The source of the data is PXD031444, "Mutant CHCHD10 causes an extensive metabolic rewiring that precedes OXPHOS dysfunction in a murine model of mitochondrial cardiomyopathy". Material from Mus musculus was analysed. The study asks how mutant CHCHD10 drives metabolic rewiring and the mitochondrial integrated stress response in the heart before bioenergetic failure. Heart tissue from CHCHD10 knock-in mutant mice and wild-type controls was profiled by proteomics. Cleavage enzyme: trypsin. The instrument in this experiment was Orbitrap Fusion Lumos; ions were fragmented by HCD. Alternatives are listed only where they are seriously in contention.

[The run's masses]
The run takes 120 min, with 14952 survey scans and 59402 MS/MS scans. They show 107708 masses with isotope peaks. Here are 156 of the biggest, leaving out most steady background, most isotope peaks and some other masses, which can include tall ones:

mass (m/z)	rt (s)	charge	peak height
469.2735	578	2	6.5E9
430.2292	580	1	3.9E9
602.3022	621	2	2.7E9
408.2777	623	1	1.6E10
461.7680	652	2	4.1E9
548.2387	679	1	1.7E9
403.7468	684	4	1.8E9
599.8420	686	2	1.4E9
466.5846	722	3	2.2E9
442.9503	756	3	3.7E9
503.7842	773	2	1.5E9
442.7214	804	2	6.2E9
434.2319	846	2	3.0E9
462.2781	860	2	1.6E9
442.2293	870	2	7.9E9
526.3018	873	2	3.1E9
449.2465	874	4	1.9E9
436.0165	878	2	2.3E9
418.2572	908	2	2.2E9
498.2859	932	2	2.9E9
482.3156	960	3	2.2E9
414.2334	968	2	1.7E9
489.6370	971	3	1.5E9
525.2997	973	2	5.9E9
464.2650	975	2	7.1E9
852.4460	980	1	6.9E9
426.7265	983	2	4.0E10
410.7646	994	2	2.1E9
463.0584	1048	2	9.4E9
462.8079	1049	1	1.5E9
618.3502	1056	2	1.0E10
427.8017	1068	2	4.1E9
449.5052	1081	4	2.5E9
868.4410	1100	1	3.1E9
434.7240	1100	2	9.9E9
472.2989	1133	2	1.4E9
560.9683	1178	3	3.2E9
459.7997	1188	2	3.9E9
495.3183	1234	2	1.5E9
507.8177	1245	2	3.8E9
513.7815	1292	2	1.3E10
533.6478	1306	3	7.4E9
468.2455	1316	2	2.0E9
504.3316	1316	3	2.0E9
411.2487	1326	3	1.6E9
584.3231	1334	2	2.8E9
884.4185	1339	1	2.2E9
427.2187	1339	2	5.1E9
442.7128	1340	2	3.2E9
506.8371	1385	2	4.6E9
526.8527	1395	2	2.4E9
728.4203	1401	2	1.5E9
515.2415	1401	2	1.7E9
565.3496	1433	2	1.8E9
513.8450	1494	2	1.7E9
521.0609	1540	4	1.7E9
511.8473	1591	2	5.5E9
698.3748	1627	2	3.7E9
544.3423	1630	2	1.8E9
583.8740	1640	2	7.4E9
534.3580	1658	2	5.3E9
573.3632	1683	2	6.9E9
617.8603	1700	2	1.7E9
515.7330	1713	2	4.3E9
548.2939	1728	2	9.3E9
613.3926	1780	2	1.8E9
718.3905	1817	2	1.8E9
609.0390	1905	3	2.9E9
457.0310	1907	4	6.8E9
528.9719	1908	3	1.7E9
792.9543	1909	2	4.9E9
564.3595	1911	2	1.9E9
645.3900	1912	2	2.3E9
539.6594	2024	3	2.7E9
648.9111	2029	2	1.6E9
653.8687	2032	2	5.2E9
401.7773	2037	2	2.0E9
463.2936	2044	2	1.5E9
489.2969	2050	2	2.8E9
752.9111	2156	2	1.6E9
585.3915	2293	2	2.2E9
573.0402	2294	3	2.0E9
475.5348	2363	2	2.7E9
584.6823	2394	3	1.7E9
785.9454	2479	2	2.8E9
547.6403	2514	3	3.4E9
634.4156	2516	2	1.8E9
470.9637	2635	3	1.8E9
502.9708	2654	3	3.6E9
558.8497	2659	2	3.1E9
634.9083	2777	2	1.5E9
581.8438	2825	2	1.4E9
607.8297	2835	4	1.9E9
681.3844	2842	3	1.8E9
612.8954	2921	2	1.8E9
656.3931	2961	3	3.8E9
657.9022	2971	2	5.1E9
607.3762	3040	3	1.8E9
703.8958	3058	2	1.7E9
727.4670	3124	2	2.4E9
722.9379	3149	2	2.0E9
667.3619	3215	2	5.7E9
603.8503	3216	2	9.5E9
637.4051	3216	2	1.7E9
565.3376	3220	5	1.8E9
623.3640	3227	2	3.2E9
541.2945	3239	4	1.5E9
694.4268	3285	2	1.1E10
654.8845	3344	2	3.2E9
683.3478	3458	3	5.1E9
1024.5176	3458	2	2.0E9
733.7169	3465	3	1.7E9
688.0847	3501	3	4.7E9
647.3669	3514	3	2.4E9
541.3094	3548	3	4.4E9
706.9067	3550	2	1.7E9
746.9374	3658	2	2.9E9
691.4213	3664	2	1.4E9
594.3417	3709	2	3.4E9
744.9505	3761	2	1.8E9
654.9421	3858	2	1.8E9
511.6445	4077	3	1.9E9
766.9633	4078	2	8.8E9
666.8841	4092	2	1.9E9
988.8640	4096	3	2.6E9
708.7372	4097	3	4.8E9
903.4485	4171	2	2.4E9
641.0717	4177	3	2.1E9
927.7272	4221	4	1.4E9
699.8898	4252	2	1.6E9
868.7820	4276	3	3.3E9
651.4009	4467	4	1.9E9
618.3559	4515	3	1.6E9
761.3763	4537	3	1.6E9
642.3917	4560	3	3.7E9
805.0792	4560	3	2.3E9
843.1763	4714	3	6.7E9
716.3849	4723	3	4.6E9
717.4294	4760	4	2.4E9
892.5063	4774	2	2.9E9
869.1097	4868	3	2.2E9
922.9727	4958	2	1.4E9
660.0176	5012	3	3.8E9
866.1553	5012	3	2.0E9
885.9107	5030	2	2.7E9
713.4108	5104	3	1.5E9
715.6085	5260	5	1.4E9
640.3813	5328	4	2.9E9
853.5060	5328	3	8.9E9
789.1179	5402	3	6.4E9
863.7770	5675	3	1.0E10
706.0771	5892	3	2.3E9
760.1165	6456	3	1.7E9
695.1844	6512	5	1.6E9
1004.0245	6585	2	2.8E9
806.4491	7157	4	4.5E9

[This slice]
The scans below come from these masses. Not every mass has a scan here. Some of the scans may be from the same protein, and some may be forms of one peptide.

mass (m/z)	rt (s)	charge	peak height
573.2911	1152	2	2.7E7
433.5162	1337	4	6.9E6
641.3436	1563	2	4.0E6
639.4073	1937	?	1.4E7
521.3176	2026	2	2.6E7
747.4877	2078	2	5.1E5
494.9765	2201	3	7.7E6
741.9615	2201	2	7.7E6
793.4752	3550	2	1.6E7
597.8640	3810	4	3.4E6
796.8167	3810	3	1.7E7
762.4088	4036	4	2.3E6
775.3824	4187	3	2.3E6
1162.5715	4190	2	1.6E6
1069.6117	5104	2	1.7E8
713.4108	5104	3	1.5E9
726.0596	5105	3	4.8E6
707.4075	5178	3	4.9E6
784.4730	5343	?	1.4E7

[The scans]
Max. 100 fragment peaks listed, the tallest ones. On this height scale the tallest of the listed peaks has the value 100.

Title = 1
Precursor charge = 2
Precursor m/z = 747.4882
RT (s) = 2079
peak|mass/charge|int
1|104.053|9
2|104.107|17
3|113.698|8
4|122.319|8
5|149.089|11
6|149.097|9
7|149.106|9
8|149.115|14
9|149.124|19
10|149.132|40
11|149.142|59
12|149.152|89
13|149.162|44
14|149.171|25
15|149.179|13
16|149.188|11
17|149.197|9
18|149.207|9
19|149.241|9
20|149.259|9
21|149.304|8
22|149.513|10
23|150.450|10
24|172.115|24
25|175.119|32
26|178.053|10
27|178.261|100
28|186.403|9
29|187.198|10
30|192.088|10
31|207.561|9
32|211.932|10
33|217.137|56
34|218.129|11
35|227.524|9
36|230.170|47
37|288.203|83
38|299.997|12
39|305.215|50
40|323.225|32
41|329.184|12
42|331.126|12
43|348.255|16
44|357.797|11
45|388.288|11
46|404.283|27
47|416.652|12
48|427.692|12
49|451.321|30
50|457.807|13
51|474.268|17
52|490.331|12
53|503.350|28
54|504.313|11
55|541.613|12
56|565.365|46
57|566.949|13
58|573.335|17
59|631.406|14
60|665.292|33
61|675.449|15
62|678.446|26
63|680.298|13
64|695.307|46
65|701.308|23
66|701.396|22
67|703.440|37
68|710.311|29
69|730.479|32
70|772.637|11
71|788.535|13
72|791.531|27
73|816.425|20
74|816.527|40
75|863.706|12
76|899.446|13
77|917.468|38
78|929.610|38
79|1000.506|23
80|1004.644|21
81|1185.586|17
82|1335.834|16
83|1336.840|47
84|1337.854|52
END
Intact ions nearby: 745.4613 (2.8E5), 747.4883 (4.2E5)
Annotated peaks: 451.321 (y1); 565.365 (y2); 678.446 (y3); 791.531 (y4); 1004.644 (y6); 490.331 (b2); 703.440 (b4); 816.527 (b5); 929.610 (b6); 675.449 (a4); 788.535 (a5); 305.215 (cleaved tag)
Putative peptide: GK(tmtpro)NVLINK(tmtpro) (about even, 60%); alternatively something unlisted (about even, 40%)

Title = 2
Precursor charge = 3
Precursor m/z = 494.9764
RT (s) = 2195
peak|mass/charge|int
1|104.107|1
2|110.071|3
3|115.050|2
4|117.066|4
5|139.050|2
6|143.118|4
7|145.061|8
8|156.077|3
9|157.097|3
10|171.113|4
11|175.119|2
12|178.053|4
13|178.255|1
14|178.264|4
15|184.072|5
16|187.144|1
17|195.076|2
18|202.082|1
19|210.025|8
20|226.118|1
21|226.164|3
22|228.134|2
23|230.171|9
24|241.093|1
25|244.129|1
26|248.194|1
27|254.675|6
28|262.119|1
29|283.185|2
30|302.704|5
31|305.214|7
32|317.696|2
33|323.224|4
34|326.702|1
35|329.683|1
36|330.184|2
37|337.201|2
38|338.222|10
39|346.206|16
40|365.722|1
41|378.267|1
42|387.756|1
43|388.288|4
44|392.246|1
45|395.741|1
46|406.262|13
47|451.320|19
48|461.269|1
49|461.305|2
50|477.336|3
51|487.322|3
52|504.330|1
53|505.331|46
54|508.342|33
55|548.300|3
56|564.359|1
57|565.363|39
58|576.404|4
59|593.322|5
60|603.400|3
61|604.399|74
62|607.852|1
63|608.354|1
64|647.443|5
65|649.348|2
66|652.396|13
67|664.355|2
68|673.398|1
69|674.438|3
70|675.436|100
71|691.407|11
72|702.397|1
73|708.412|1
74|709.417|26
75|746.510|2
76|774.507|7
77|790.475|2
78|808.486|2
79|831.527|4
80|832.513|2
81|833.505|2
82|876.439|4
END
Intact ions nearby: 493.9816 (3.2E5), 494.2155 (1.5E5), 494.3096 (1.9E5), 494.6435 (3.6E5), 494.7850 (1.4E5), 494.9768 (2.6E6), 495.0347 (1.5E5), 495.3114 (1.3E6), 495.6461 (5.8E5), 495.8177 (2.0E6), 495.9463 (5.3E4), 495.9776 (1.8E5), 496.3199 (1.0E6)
Annotated peaks: 451.320 (y1); 226.164 (y1++); 508.342 (y2); 254.675 (y2++); 565.363 (y3); 283.185 (y3++); 652.396 (y4); 326.702 (y4++); 709.417 (y5); 808.486 (y6); 406.262 (b1); 505.331 (b2); 604.399 (b3); 675.436 (b4); 774.507 (b5); 831.527 (b6); 317.696 (y4-H2O++); 691.407 (y5-H2O); 346.206 (y5-H2O++); 790.475 (y6-H2O); 395.741 (y6-H2O++); 487.322 (b2-H2O); 378.267 (a1); 477.336 (a2); 576.404 (a3); 647.443 (a4); 746.510 (a5); 115.050 (int(GG)); 117.066 (int(GS-CO)); 143.118 (int(VA-CO)); 145.061 (int(GS)); 157.097 (int(VG)); 171.113 (int(VA)); 184.072 (int(GSG-H2O)); 202.082 (int(GSG)); 226.118 (int(VGS-H2O)); 228.134 (int(AVG)); 244.129 (int(VGS)); 305.214 (cleaved tag)
Putative peptide: (tmtpro)-TVVAVGSGGK(tmtpro) (almost certain, 99%)

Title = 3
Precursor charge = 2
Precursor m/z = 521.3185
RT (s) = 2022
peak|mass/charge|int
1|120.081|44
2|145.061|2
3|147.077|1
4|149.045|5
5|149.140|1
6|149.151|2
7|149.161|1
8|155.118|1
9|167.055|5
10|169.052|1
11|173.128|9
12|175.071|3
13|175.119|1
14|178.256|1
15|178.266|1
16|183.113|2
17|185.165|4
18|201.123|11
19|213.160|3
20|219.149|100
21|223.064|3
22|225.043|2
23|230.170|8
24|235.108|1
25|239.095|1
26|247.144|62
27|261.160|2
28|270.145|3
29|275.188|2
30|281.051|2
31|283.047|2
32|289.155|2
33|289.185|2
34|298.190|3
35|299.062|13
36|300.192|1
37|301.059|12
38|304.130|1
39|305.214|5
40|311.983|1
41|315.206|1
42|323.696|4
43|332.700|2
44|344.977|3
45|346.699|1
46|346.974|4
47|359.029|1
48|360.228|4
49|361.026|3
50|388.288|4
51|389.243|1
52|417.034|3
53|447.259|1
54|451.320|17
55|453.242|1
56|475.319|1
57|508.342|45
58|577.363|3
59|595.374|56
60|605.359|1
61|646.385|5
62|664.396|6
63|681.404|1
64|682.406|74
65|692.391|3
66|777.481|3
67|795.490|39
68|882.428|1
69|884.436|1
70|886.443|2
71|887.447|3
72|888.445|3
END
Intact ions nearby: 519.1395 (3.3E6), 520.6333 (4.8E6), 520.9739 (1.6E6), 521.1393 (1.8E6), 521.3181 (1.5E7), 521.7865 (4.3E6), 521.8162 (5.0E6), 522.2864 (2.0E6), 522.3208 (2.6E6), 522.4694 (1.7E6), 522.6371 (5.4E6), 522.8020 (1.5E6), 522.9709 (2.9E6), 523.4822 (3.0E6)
Annotated peaks: 451.320 (y1); 508.342 (y2); 595.374 (y3); 682.406 (y4); 795.490 (y5); 247.144 (b2); 360.228 (b3); 447.259 (b4); 577.363 (y3-H2O); 664.396 (y4-H2O); 332.700 (y4-H2O++); 777.481 (y5-H2O); 389.243 (y5-H2O++); 219.149 (a2); 145.061 (int(SG)); 147.077 (int(SS-CO)); 173.128 (int(LS-CO)); 175.071 (int(SS)); 183.113 (int(LS-H2O)); 185.165 (int(VL-CO)); 201.123 (int(LS)); 213.160 (int(VL)); 300.192 (int(VLS)); 120.081 (imm F); 305.214 (cleaved tag)
Putative peptide: FVLSSGK(tmtpro) (almost certain, 98%)

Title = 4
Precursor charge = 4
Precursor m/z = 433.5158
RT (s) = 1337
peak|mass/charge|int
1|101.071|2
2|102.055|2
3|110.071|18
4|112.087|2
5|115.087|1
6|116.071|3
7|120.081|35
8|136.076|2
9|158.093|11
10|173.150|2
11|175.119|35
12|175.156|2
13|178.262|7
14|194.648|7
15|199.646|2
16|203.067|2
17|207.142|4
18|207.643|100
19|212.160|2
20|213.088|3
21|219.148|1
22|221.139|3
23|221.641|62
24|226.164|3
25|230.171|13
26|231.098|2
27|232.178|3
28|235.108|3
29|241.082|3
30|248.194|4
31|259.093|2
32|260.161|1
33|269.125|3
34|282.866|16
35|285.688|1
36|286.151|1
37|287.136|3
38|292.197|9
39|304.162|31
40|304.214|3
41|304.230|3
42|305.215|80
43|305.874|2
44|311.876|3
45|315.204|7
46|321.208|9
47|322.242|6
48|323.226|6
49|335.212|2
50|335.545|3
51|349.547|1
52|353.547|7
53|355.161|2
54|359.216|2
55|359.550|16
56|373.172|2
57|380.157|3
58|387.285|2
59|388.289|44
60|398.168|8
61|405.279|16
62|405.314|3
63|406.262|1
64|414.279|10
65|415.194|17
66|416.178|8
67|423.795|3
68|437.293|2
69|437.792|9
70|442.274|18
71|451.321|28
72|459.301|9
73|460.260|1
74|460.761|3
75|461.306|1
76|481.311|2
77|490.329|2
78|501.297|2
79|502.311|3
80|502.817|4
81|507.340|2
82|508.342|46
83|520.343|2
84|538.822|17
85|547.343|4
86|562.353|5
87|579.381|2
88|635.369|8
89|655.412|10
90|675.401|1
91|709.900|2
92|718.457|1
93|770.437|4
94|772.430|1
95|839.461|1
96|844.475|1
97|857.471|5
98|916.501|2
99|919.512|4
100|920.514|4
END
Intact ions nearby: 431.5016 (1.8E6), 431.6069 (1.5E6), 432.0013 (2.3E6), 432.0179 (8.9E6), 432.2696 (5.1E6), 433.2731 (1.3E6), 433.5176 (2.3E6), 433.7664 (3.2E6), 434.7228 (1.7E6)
Annotated peaks: 451.321 (y1); 226.164 (y1++); 508.342 (y2); 655.412 (y3); 770.437 (y4); 857.471 (y5); 442.274 (b1); 221.641 (b1++); 437.792 (b2++); 292.197 (b2+++); 481.311 (b3++); 321.208 (b3+++); 538.822 (b4++); 359.550 (b4+++); 490.329 (y2-H2O); 839.461 (y5-H2O); 414.279 (a1); 635.369 (int(K(tmtpro)SD)); 110.071 (imm H); 120.081 (imm F); 305.215 (cleaved tag)
Putative peptide: (tmtpro)-HK(tmtpro)SDFGK(tmtpro) (almost certain, 99%)

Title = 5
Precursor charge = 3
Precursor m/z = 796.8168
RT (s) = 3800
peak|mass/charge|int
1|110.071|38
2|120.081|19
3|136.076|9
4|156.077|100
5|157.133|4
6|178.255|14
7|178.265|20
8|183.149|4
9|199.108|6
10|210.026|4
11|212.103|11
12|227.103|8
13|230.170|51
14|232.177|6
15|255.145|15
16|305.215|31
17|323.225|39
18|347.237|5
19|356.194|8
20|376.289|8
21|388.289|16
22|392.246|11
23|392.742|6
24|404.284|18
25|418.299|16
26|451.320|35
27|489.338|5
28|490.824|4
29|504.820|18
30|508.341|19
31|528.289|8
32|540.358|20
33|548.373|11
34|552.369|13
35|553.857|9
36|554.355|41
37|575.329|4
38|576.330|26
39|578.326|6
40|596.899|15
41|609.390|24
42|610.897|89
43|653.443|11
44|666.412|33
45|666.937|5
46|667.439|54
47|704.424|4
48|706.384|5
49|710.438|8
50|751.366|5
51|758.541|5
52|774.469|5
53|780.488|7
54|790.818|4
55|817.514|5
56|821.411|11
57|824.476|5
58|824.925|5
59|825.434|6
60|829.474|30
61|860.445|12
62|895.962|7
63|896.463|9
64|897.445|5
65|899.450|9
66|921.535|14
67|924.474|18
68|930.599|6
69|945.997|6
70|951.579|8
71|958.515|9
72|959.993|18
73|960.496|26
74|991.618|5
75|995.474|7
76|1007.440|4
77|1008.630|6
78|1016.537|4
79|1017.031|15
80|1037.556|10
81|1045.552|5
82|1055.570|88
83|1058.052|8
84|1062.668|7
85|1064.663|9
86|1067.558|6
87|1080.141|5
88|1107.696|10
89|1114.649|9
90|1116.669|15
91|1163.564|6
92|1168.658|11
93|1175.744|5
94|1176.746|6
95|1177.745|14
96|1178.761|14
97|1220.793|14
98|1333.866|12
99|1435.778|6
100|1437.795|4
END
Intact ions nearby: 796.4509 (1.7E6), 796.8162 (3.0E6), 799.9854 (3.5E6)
Annotated peaks: 451.320 (y1); 552.369 (y2); 609.390 (y3); 666.412 (y4); 829.474 (y5); 958.515 (y6); 1055.570 (y7); 528.289 (y7++); 1168.658 (y8); 404.284 (b1); 576.330 (b3); 1008.630 (b4); 504.820 (b4++); 1107.696 (b5); 554.355 (b5++); 1220.793 (b6); 610.897 (b6++); 1333.866 (b7); 667.439 (b7++); 780.488 (b9++); 1037.556 (y7-H2O); 376.289 (a1); 790.818 (p-H2O+++); 704.424 (int(GDK(tmtpro)V)); 758.541 (int(K(tmtpro)VLL)); 136.076 (imm Y); 305.215 (cleaved tag)
Putative peptide: (tmtpro)-VGDK(tmtpro)VLLPEYGGTK(tmtpro) (almost certain, 99%)

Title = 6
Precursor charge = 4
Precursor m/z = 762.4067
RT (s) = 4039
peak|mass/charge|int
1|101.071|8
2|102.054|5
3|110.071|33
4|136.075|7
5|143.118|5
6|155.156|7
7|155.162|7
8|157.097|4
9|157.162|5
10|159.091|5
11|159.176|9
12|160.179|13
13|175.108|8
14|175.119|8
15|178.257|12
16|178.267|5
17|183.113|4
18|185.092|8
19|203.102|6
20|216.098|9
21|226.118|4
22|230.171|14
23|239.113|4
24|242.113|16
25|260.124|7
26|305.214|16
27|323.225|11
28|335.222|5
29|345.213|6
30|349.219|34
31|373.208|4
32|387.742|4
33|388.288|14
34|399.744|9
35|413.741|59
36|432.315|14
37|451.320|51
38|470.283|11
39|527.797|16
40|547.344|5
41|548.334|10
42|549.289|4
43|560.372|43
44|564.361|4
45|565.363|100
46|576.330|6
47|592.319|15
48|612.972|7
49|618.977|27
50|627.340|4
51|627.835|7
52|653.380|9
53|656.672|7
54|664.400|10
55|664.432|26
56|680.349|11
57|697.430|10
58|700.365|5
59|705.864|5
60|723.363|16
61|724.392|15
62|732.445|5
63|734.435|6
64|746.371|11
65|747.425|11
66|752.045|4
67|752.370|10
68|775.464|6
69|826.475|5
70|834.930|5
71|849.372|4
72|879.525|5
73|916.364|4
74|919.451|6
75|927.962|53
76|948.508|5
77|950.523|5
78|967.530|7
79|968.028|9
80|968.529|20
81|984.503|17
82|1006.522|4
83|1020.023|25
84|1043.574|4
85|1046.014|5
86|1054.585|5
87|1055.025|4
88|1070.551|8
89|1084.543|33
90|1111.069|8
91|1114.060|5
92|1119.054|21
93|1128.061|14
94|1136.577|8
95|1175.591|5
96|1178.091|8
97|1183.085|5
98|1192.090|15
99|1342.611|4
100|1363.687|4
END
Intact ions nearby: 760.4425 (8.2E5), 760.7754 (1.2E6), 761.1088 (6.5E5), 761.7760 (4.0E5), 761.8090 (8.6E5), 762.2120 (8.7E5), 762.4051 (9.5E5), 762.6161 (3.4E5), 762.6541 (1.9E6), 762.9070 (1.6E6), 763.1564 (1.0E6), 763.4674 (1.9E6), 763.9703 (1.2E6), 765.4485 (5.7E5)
Annotated peaks: 451.320 (y1); 565.363 (y2); 664.432 (y3); 879.525 (y5); 1054.585 (b6); 527.797 (b6++); 592.319 (b7++); 627.835 (b8++); 834.930 (b11++); 927.962 (b13++); 618.977 (b13+++); 984.503 (b14++); 656.672 (b14+++); 1020.023 (b15++); 680.349 (b15+++); 1084.543 (b16++); 723.363 (b16+++); 1128.061 (b17++); 752.370 (b17+++); 1192.090 (b18++); 548.334 (y2-NH3); 775.464 (y4-NH3); 919.451 (b13-NH3++); 1119.054 (b17-H2O++); 1183.085 (b18-H2O++); 216.098 (int(SQ)); 101.071 (imm Q); 102.054 (imm E); 110.071 (imm H); 305.214 (cleaved tag)
Putative peptide: (tmtpro)-IQHELEEAEERADIAESQVNK(tmtpro) (about even, 50%); alternatively (tmtpro)-LQHELEEAEERADIAESQVNK(tmtpro) (about even, 50%)

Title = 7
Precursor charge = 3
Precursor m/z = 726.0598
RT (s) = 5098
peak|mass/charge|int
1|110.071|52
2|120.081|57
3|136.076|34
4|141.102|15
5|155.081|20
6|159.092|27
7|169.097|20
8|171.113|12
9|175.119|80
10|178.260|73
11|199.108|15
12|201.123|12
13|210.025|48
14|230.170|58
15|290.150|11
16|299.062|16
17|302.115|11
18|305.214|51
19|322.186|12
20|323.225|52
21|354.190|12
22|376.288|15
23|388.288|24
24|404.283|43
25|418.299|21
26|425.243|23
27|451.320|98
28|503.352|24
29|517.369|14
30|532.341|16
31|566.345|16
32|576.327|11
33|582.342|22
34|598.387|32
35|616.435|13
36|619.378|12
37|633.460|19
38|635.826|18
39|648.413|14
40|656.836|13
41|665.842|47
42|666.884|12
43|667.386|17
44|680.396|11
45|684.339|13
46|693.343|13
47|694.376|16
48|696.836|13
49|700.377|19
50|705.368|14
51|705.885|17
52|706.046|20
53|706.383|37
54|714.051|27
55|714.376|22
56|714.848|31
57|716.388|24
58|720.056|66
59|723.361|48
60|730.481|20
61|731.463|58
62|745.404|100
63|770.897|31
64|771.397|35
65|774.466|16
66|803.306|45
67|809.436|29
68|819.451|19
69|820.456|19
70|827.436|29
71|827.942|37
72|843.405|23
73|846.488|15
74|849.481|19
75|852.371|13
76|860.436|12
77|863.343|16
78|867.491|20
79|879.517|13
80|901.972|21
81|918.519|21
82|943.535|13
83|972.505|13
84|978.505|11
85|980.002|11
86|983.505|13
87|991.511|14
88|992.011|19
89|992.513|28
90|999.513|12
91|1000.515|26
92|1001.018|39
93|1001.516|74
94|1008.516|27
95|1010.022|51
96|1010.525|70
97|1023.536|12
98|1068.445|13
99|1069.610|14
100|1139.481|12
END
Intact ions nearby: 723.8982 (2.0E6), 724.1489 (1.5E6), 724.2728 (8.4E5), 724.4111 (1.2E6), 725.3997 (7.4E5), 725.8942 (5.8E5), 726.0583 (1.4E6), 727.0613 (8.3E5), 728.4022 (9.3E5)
Annotated peaks: 175.119 (y1); 322.186 (y2); 582.342 (y4); 745.404 (y5); 665.842 (y7++); 723.361 (y8++); 404.283 (b1); 503.352 (b2); 616.435 (b3); 731.463 (b4); 846.488 (b5); 716.388 (b7++); 656.836 (y7-H2O++); 714.848 (y8-NH3++); 992.513 (b11-H2O++); 376.288 (a1); 720.056 (p-H2O+++); 120.081 (imm F); 136.076 (imm Y); 305.214 (cleaved tag)
Putative peptide: (tmtpro)-VVLDDK(tmtpro)DYFLFR and a calcium ion in place of two protons (+37.947 Da), position not fixed by the fragments (highly likely, 90%)

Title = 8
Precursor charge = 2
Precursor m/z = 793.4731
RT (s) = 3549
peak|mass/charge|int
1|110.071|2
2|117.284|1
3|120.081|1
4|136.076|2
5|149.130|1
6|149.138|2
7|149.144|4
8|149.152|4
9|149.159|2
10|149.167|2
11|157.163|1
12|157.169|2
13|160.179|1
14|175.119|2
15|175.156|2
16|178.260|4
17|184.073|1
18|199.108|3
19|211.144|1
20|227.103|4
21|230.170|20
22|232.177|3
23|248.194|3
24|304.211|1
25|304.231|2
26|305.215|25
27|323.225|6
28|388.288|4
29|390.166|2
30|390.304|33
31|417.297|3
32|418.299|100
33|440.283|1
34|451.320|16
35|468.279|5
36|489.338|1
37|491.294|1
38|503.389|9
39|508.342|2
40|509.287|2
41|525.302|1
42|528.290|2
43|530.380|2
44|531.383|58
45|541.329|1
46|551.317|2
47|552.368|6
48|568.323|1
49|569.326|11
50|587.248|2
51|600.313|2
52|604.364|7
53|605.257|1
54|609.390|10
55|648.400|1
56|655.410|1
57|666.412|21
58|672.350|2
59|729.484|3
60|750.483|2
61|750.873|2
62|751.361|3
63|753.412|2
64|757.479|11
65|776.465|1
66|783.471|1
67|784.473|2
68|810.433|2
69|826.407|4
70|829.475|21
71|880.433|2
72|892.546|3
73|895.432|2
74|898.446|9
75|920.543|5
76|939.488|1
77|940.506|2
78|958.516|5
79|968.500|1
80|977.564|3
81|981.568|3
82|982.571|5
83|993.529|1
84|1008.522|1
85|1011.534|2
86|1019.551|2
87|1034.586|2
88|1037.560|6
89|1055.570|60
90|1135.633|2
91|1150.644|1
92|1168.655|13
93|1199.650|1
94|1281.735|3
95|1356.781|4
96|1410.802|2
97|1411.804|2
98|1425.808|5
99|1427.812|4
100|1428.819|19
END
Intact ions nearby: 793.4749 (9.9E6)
Compared with scan 5, this peptide measures about 802.50 Da lighter. Recurring here: scan 5's y2, y3, y4, y5, y6, y7, y7++ and y8. Moved by the same mass: that scan's b6 to 418.299 (b1 here).
Annotated peaks: 451.320 (y1); 552.368 (y2); 609.390 (y3); 666.412 (y4); 829.475 (y5); 958.516 (y6); 1055.570 (y7); 528.290 (y7++); 1168.655 (y8); 418.299 (b1); 531.383 (b2); 757.479 (b4); 920.543 (b5); 977.564 (b6); 1034.586 (b7); 1135.633 (b8); 648.400 (y4-H2O); 940.506 (y6-H2O); 1037.560 (y7-H2O); 1150.644 (y8-H2O); 390.304 (a1); 503.389 (a2); 729.484 (a4); 892.546 (a5); 784.473 (p-H2O++); 199.108 (int(PE-CO)); 211.144 (int(LP)); 227.103 (int(PE)); 390.166 (int(PEY)); 605.257 (int(PEYGGT)); 136.076 (imm Y); 305.215 (cleaved tag)
Putative peptide: (tmtpro)-LLPEYGGTK(tmtpro) (almost certain, 99%)

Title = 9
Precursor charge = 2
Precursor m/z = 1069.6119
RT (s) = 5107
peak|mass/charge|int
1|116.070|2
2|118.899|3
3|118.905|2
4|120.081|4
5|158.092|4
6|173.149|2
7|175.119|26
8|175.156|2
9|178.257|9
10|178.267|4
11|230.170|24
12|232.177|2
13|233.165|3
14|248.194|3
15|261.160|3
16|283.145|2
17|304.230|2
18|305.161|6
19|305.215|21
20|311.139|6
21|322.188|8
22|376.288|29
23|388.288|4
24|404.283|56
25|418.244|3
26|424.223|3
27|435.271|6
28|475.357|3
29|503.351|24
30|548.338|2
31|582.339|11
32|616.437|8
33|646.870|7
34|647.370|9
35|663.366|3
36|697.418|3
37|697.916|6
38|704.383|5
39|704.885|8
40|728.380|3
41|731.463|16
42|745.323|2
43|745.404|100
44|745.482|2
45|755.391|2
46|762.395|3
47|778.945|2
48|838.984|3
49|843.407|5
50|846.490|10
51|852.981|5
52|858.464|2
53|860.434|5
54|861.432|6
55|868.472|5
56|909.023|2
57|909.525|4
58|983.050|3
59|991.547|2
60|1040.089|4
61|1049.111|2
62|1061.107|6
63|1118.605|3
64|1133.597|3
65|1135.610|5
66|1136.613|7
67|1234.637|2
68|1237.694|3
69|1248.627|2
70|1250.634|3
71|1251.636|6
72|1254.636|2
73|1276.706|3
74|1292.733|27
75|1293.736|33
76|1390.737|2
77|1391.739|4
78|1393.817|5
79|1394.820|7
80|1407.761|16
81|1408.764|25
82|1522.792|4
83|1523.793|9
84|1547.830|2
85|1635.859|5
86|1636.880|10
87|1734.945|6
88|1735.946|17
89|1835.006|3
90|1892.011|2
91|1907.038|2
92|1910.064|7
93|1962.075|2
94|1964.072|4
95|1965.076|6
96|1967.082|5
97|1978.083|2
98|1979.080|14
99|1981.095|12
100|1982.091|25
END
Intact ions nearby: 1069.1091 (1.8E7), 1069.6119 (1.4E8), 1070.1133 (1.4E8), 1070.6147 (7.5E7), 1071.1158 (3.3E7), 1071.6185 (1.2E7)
Compared with scan 7, the neutral mass is about 37.95 Da lighter. Recurring here: that scan's b2, b3, b4, b5, y1, y2, y4 and y5. Moved by the same mass, divided by the ion's charge: that scan's b7++ to 697.418, y7++ to 646.870, y8++ to 704.383.
Annotated peaks: 175.119 (y1); 322.188 (y2); 435.271 (y3); 582.339 (y4); 745.404 (y5); 860.434 (y6); 1292.733 (y7); 646.870 (y7++); 1407.761 (y8); 704.383 (y8++); 1522.792 (y9); 1635.859 (y10); 1734.945 (y11); 404.283 (b1); 503.351 (b2); 616.437 (b3); 731.463 (b4); 846.490 (b5); 1393.817 (b7); 697.418 (b7++); 778.945 (b8++); 909.023 (b10++); 158.092 (y1-NH3); 305.161 (y2-NH3); 418.244 (y3-NH3); 728.380 (y5-NH3); 843.407 (y6-NH3); 1390.737 (y8-NH3); 376.288 (a1); 475.357 (a2); 1061.107 (p-NH3++); 233.165 (int(FL-CO)); 261.160 (int(FL)); 283.145 (int(YF-CO)); 311.139 (int(YF)); 424.223 (int(YFL)); 548.338 (int(DK(tmtpro))); 663.366 (int(DDK(tmtpro))); 858.464 (int(K(tmtpro)DYF)); 120.081 (imm F); 305.215 (cleaved tag); 647.370 (y7++ isotope); 704.885 (y8++ isotope); 909.525 (b10++ isotope); 1293.736 (y7 isotope); 1394.820 (b7 isotope); 1408.764 (y8 isotope)
Putative peptide: (tmtpro)-VVLDDK(tmtpro)DYFLFR (almost certain, 99%)

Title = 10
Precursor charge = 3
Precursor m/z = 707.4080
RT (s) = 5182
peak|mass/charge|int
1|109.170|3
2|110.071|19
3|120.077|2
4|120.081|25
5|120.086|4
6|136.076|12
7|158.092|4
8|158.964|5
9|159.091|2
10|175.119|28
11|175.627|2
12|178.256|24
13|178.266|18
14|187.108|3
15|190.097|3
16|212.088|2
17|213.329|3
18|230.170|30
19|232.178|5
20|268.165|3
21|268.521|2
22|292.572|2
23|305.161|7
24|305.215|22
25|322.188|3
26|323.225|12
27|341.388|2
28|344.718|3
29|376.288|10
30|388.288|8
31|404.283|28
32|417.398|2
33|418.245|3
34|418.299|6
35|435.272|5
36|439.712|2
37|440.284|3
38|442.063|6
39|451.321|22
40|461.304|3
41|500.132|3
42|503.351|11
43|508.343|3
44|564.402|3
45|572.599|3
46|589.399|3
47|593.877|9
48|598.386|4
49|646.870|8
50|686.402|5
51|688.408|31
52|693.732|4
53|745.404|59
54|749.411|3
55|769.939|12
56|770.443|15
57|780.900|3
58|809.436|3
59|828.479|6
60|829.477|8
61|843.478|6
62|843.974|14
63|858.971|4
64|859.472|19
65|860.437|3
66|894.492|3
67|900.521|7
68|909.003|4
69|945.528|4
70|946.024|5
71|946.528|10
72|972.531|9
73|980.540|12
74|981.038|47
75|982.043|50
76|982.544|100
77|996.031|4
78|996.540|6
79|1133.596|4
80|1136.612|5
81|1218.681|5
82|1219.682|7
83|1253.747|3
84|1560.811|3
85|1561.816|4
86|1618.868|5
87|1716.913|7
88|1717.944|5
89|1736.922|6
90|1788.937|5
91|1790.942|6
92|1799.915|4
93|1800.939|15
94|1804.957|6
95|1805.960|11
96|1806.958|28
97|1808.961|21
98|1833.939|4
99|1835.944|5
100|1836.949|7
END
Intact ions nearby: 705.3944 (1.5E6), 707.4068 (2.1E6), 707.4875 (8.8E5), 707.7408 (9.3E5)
Annotated peaks: 175.119 (y1); 322.188 (y2); 435.272 (y3); 745.404 (y5); 860.437 (y6); 646.870 (y7++); 809.436 (y10++); 858.971 (y11++); 404.283 (b1); 503.351 (b2); 828.479 (b5); 688.408 (b7++); 769.939 (b8++); 843.478 (b9++); 158.092 (y1-NH3); 305.161 (y2-NH3); 418.245 (y3-NH3); 376.288 (a1); 120.081 (imm F); 136.076 (imm Y); 305.215 (cleaved tag); 770.443 (b8++ isotope)
Putative peptide: (tmtpro)-VVLD(-h2o)DK(tmtpro)DYFLFR (about even, 45%); alternatively (tmtpro)-VVLDD(-h2o)K(tmtpro)DYFLFR (about even, 45%)

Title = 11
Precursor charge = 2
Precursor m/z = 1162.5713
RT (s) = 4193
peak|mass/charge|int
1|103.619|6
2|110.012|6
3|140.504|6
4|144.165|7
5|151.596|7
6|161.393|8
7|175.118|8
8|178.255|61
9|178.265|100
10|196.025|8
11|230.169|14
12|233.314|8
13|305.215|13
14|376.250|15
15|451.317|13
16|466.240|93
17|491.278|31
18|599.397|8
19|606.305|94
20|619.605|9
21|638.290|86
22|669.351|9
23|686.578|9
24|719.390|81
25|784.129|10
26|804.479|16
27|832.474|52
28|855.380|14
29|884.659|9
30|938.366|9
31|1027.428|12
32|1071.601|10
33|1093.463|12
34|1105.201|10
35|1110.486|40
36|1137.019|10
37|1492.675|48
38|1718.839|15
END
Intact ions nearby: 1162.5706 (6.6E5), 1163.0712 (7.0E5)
Annotated peaks: 175.118 (y1); 466.240 (y4); 638.290 (y6); 1110.486 (y10); 1492.675 (y14); 1718.839 (y16); 376.250 (b1); 491.278 (b2); 606.305 (b3); 719.390 (b4); 832.474 (b5); 1093.463 (y10-NH3); 804.479 (a5); 305.215 (cleaved tag)
Putative peptide: (tmtpro)-ADDLLPLGDQTQDGDFGSR (almost certain, 99%)

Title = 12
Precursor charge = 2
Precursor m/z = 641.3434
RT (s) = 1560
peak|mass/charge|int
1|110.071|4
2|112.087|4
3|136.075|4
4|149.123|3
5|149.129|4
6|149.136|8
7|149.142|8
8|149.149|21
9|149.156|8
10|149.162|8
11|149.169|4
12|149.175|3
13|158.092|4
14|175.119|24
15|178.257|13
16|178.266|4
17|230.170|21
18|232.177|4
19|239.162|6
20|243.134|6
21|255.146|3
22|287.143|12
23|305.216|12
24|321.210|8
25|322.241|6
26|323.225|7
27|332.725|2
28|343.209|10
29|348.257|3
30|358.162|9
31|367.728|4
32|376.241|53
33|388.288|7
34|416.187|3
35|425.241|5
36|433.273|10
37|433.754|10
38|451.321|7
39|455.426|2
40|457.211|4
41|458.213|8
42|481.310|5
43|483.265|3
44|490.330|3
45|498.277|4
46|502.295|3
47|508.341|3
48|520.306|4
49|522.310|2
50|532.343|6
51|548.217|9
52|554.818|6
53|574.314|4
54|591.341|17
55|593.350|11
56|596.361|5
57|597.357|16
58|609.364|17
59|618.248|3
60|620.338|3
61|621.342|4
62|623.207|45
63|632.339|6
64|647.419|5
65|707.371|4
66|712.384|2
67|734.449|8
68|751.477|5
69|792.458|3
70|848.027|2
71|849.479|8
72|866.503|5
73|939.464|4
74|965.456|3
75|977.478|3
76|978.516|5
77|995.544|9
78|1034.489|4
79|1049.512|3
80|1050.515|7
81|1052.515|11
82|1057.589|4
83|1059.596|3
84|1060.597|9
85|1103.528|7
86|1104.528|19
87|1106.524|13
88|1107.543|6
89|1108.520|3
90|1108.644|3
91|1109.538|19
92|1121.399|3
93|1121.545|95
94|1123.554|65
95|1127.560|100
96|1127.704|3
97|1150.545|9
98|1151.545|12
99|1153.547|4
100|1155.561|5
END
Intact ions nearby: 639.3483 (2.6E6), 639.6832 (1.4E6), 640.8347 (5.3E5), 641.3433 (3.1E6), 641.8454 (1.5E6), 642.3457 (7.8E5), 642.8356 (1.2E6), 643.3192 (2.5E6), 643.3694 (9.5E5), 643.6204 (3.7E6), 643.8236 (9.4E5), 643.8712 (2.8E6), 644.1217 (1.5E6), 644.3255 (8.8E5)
Annotated peaks: 175.119 (y1); 751.477 (y4); 376.241 (y4++); 866.503 (y5); 433.754 (y5++); 995.544 (y6); 498.277 (y6++); 554.818 (y7++); 287.143 (b2); 416.187 (b3); 618.248 (b5); 158.092 (y1-NH3); 647.419 (y3-NH3); 734.449 (y4-NH3); 367.728 (y4-NH3++); 849.479 (y5-NH3); 425.241 (y5-NH3++); 978.516 (y6-NH3); 632.339 (p-H2O++); 112.087 (imm R-NH3); 305.216 (cleaved tag)
Putative peptide: (ac)-MIEDSGK(tmtpro)R (almost certain, 99%)

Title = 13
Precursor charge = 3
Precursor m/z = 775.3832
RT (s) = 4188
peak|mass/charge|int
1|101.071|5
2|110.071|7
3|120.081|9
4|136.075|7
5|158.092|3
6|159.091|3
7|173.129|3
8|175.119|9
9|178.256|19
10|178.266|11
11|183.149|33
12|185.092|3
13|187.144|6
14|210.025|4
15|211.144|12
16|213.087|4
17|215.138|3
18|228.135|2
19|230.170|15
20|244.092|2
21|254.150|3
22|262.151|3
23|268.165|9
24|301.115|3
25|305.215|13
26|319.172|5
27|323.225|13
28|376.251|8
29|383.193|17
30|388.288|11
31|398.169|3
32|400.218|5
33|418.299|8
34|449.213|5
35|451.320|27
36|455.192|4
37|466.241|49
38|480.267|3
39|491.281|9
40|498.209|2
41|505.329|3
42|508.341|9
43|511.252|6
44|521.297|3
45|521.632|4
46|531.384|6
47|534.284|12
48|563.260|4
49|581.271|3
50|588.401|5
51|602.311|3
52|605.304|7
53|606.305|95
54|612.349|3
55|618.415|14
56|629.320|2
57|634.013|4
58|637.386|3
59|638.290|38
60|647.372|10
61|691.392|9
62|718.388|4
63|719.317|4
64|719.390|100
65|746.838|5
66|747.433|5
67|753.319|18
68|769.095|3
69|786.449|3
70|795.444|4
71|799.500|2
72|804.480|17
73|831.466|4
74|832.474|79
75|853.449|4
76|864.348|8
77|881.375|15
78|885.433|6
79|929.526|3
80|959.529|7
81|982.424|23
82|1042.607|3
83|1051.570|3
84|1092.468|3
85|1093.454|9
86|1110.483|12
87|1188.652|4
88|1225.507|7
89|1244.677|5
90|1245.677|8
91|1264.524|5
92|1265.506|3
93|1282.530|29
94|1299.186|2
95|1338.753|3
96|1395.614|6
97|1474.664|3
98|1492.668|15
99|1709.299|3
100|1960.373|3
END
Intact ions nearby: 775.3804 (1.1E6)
Same neutral mass as scan 11, in a different charge state and at about the same time. Shared peaks include that scan's b3, b4, b5, y1, y4, y6, y10 and y14.
Annotated peaks: 175.119 (y1); 262.151 (y2); 319.172 (y3); 466.241 (y4); 581.271 (y5); 638.290 (y6); 753.319 (y7); 881.375 (y8); 982.424 (y9); 1110.483 (y10); 1225.507 (y11); 1282.530 (y12); 1395.614 (y13); 1492.668 (y14); 746.838 (y14++); 376.251 (b1); 491.281 (b2); 606.305 (b3); 719.390 (b4); 832.474 (b5); 929.526 (b6); 1042.607 (b7); 158.092 (y1-NH3); 449.213 (y4-NH3); 563.260 (y5-H2O); 864.348 (y8-NH3); 1092.468 (y10-H2O); 1093.454 (y10-NH3); 1264.524 (y12-H2O); 1265.506 (y12-NH3); 1474.664 (y14-H2O); 691.392 (a4); 804.480 (a5); 183.149 (int(LP-CO)); 211.144 (int(LP)); 244.092 (int(DQ)); 268.165 (int(PLG)); 301.115 (int(GDQ)); 383.193 (int(PLGD)); 511.252 (int(PLGDQ)); 101.071 (imm Q); 120.081 (imm F); 305.215 (cleaved tag)
Putative peptide: (tmtpro)-ADDLLPLGDQTQDGDFGSR (almost certain, 99%)

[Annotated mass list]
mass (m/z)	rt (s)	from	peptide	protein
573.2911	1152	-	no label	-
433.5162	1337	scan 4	(tmtpro)-HK(tmtpro)SDFGK(tmtpro)	Calr
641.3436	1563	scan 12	(ac)-MIEDSGK(tmtpro)R	Dtna
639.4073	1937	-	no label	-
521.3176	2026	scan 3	FVLSSGK(tmtpro)	Calr
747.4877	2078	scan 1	GK(tmtpro)NVLINK(tmtpro) (uncertain)	Calr, if the peptide is right
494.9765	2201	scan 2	(tmtpro)-TVVAVGSGGK(tmtpro)	Hspe1
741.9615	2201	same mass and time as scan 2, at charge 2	(tmtpro)-TVVAVGSGGK(tmtpro)	Hspe1
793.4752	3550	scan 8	(tmtpro)-LLPEYGGTK(tmtpro)	Hspe1
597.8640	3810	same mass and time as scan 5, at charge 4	(tmtpro)-VGDK(tmtpro)VLLPEYGGTK(tmtpro)	Hspe1
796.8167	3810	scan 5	(tmtpro)-VGDK(tmtpro)VLLPEYGGTK(tmtpro)	Hspe1
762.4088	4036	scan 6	(tmtpro)-IQHELEEAEERADIAESQVNK(tmtpro) (I or L uncertain)	Myh4 (or a close relative)
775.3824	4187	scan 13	(tmtpro)-ADDLLPLGDQTQDGDFGSR	Sart1
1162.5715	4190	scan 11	(tmtpro)-ADDLLPLGDQTQDGDFGSR	Sart1
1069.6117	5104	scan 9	(tmtpro)-VVLDDK(tmtpro)DYFLFR	Hspe1
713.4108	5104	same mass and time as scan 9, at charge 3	(tmtpro)-VVLDDK(tmtpro)DYFLFR	Hspe1
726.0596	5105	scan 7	(tmtpro)-VVLDDK(tmtpro)DYFLFR and a calcium ion in place of two protons (+37.947 Da), position not fixed by the fragments	Hspe1
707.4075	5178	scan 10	(tmtpro)-VVLD(-h2o)DK(tmtpro)DYFLFR (site uncertain)	Hspe1
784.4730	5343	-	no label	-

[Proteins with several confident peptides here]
- Scans 2, 5, 7, 8, 9 and 10: 4 peptides of 10 kDa heat shock protein, mitochondrial (Hspe1, Q64433). These scans cover residues 45-54 and 67-92 of its 102 residues.
- Scans 3 and 4: 2 peptides of Calreticulin (Calr, P14211). These scans cover residues 42-55 of its 416 residues. Scan 1 may belong here too.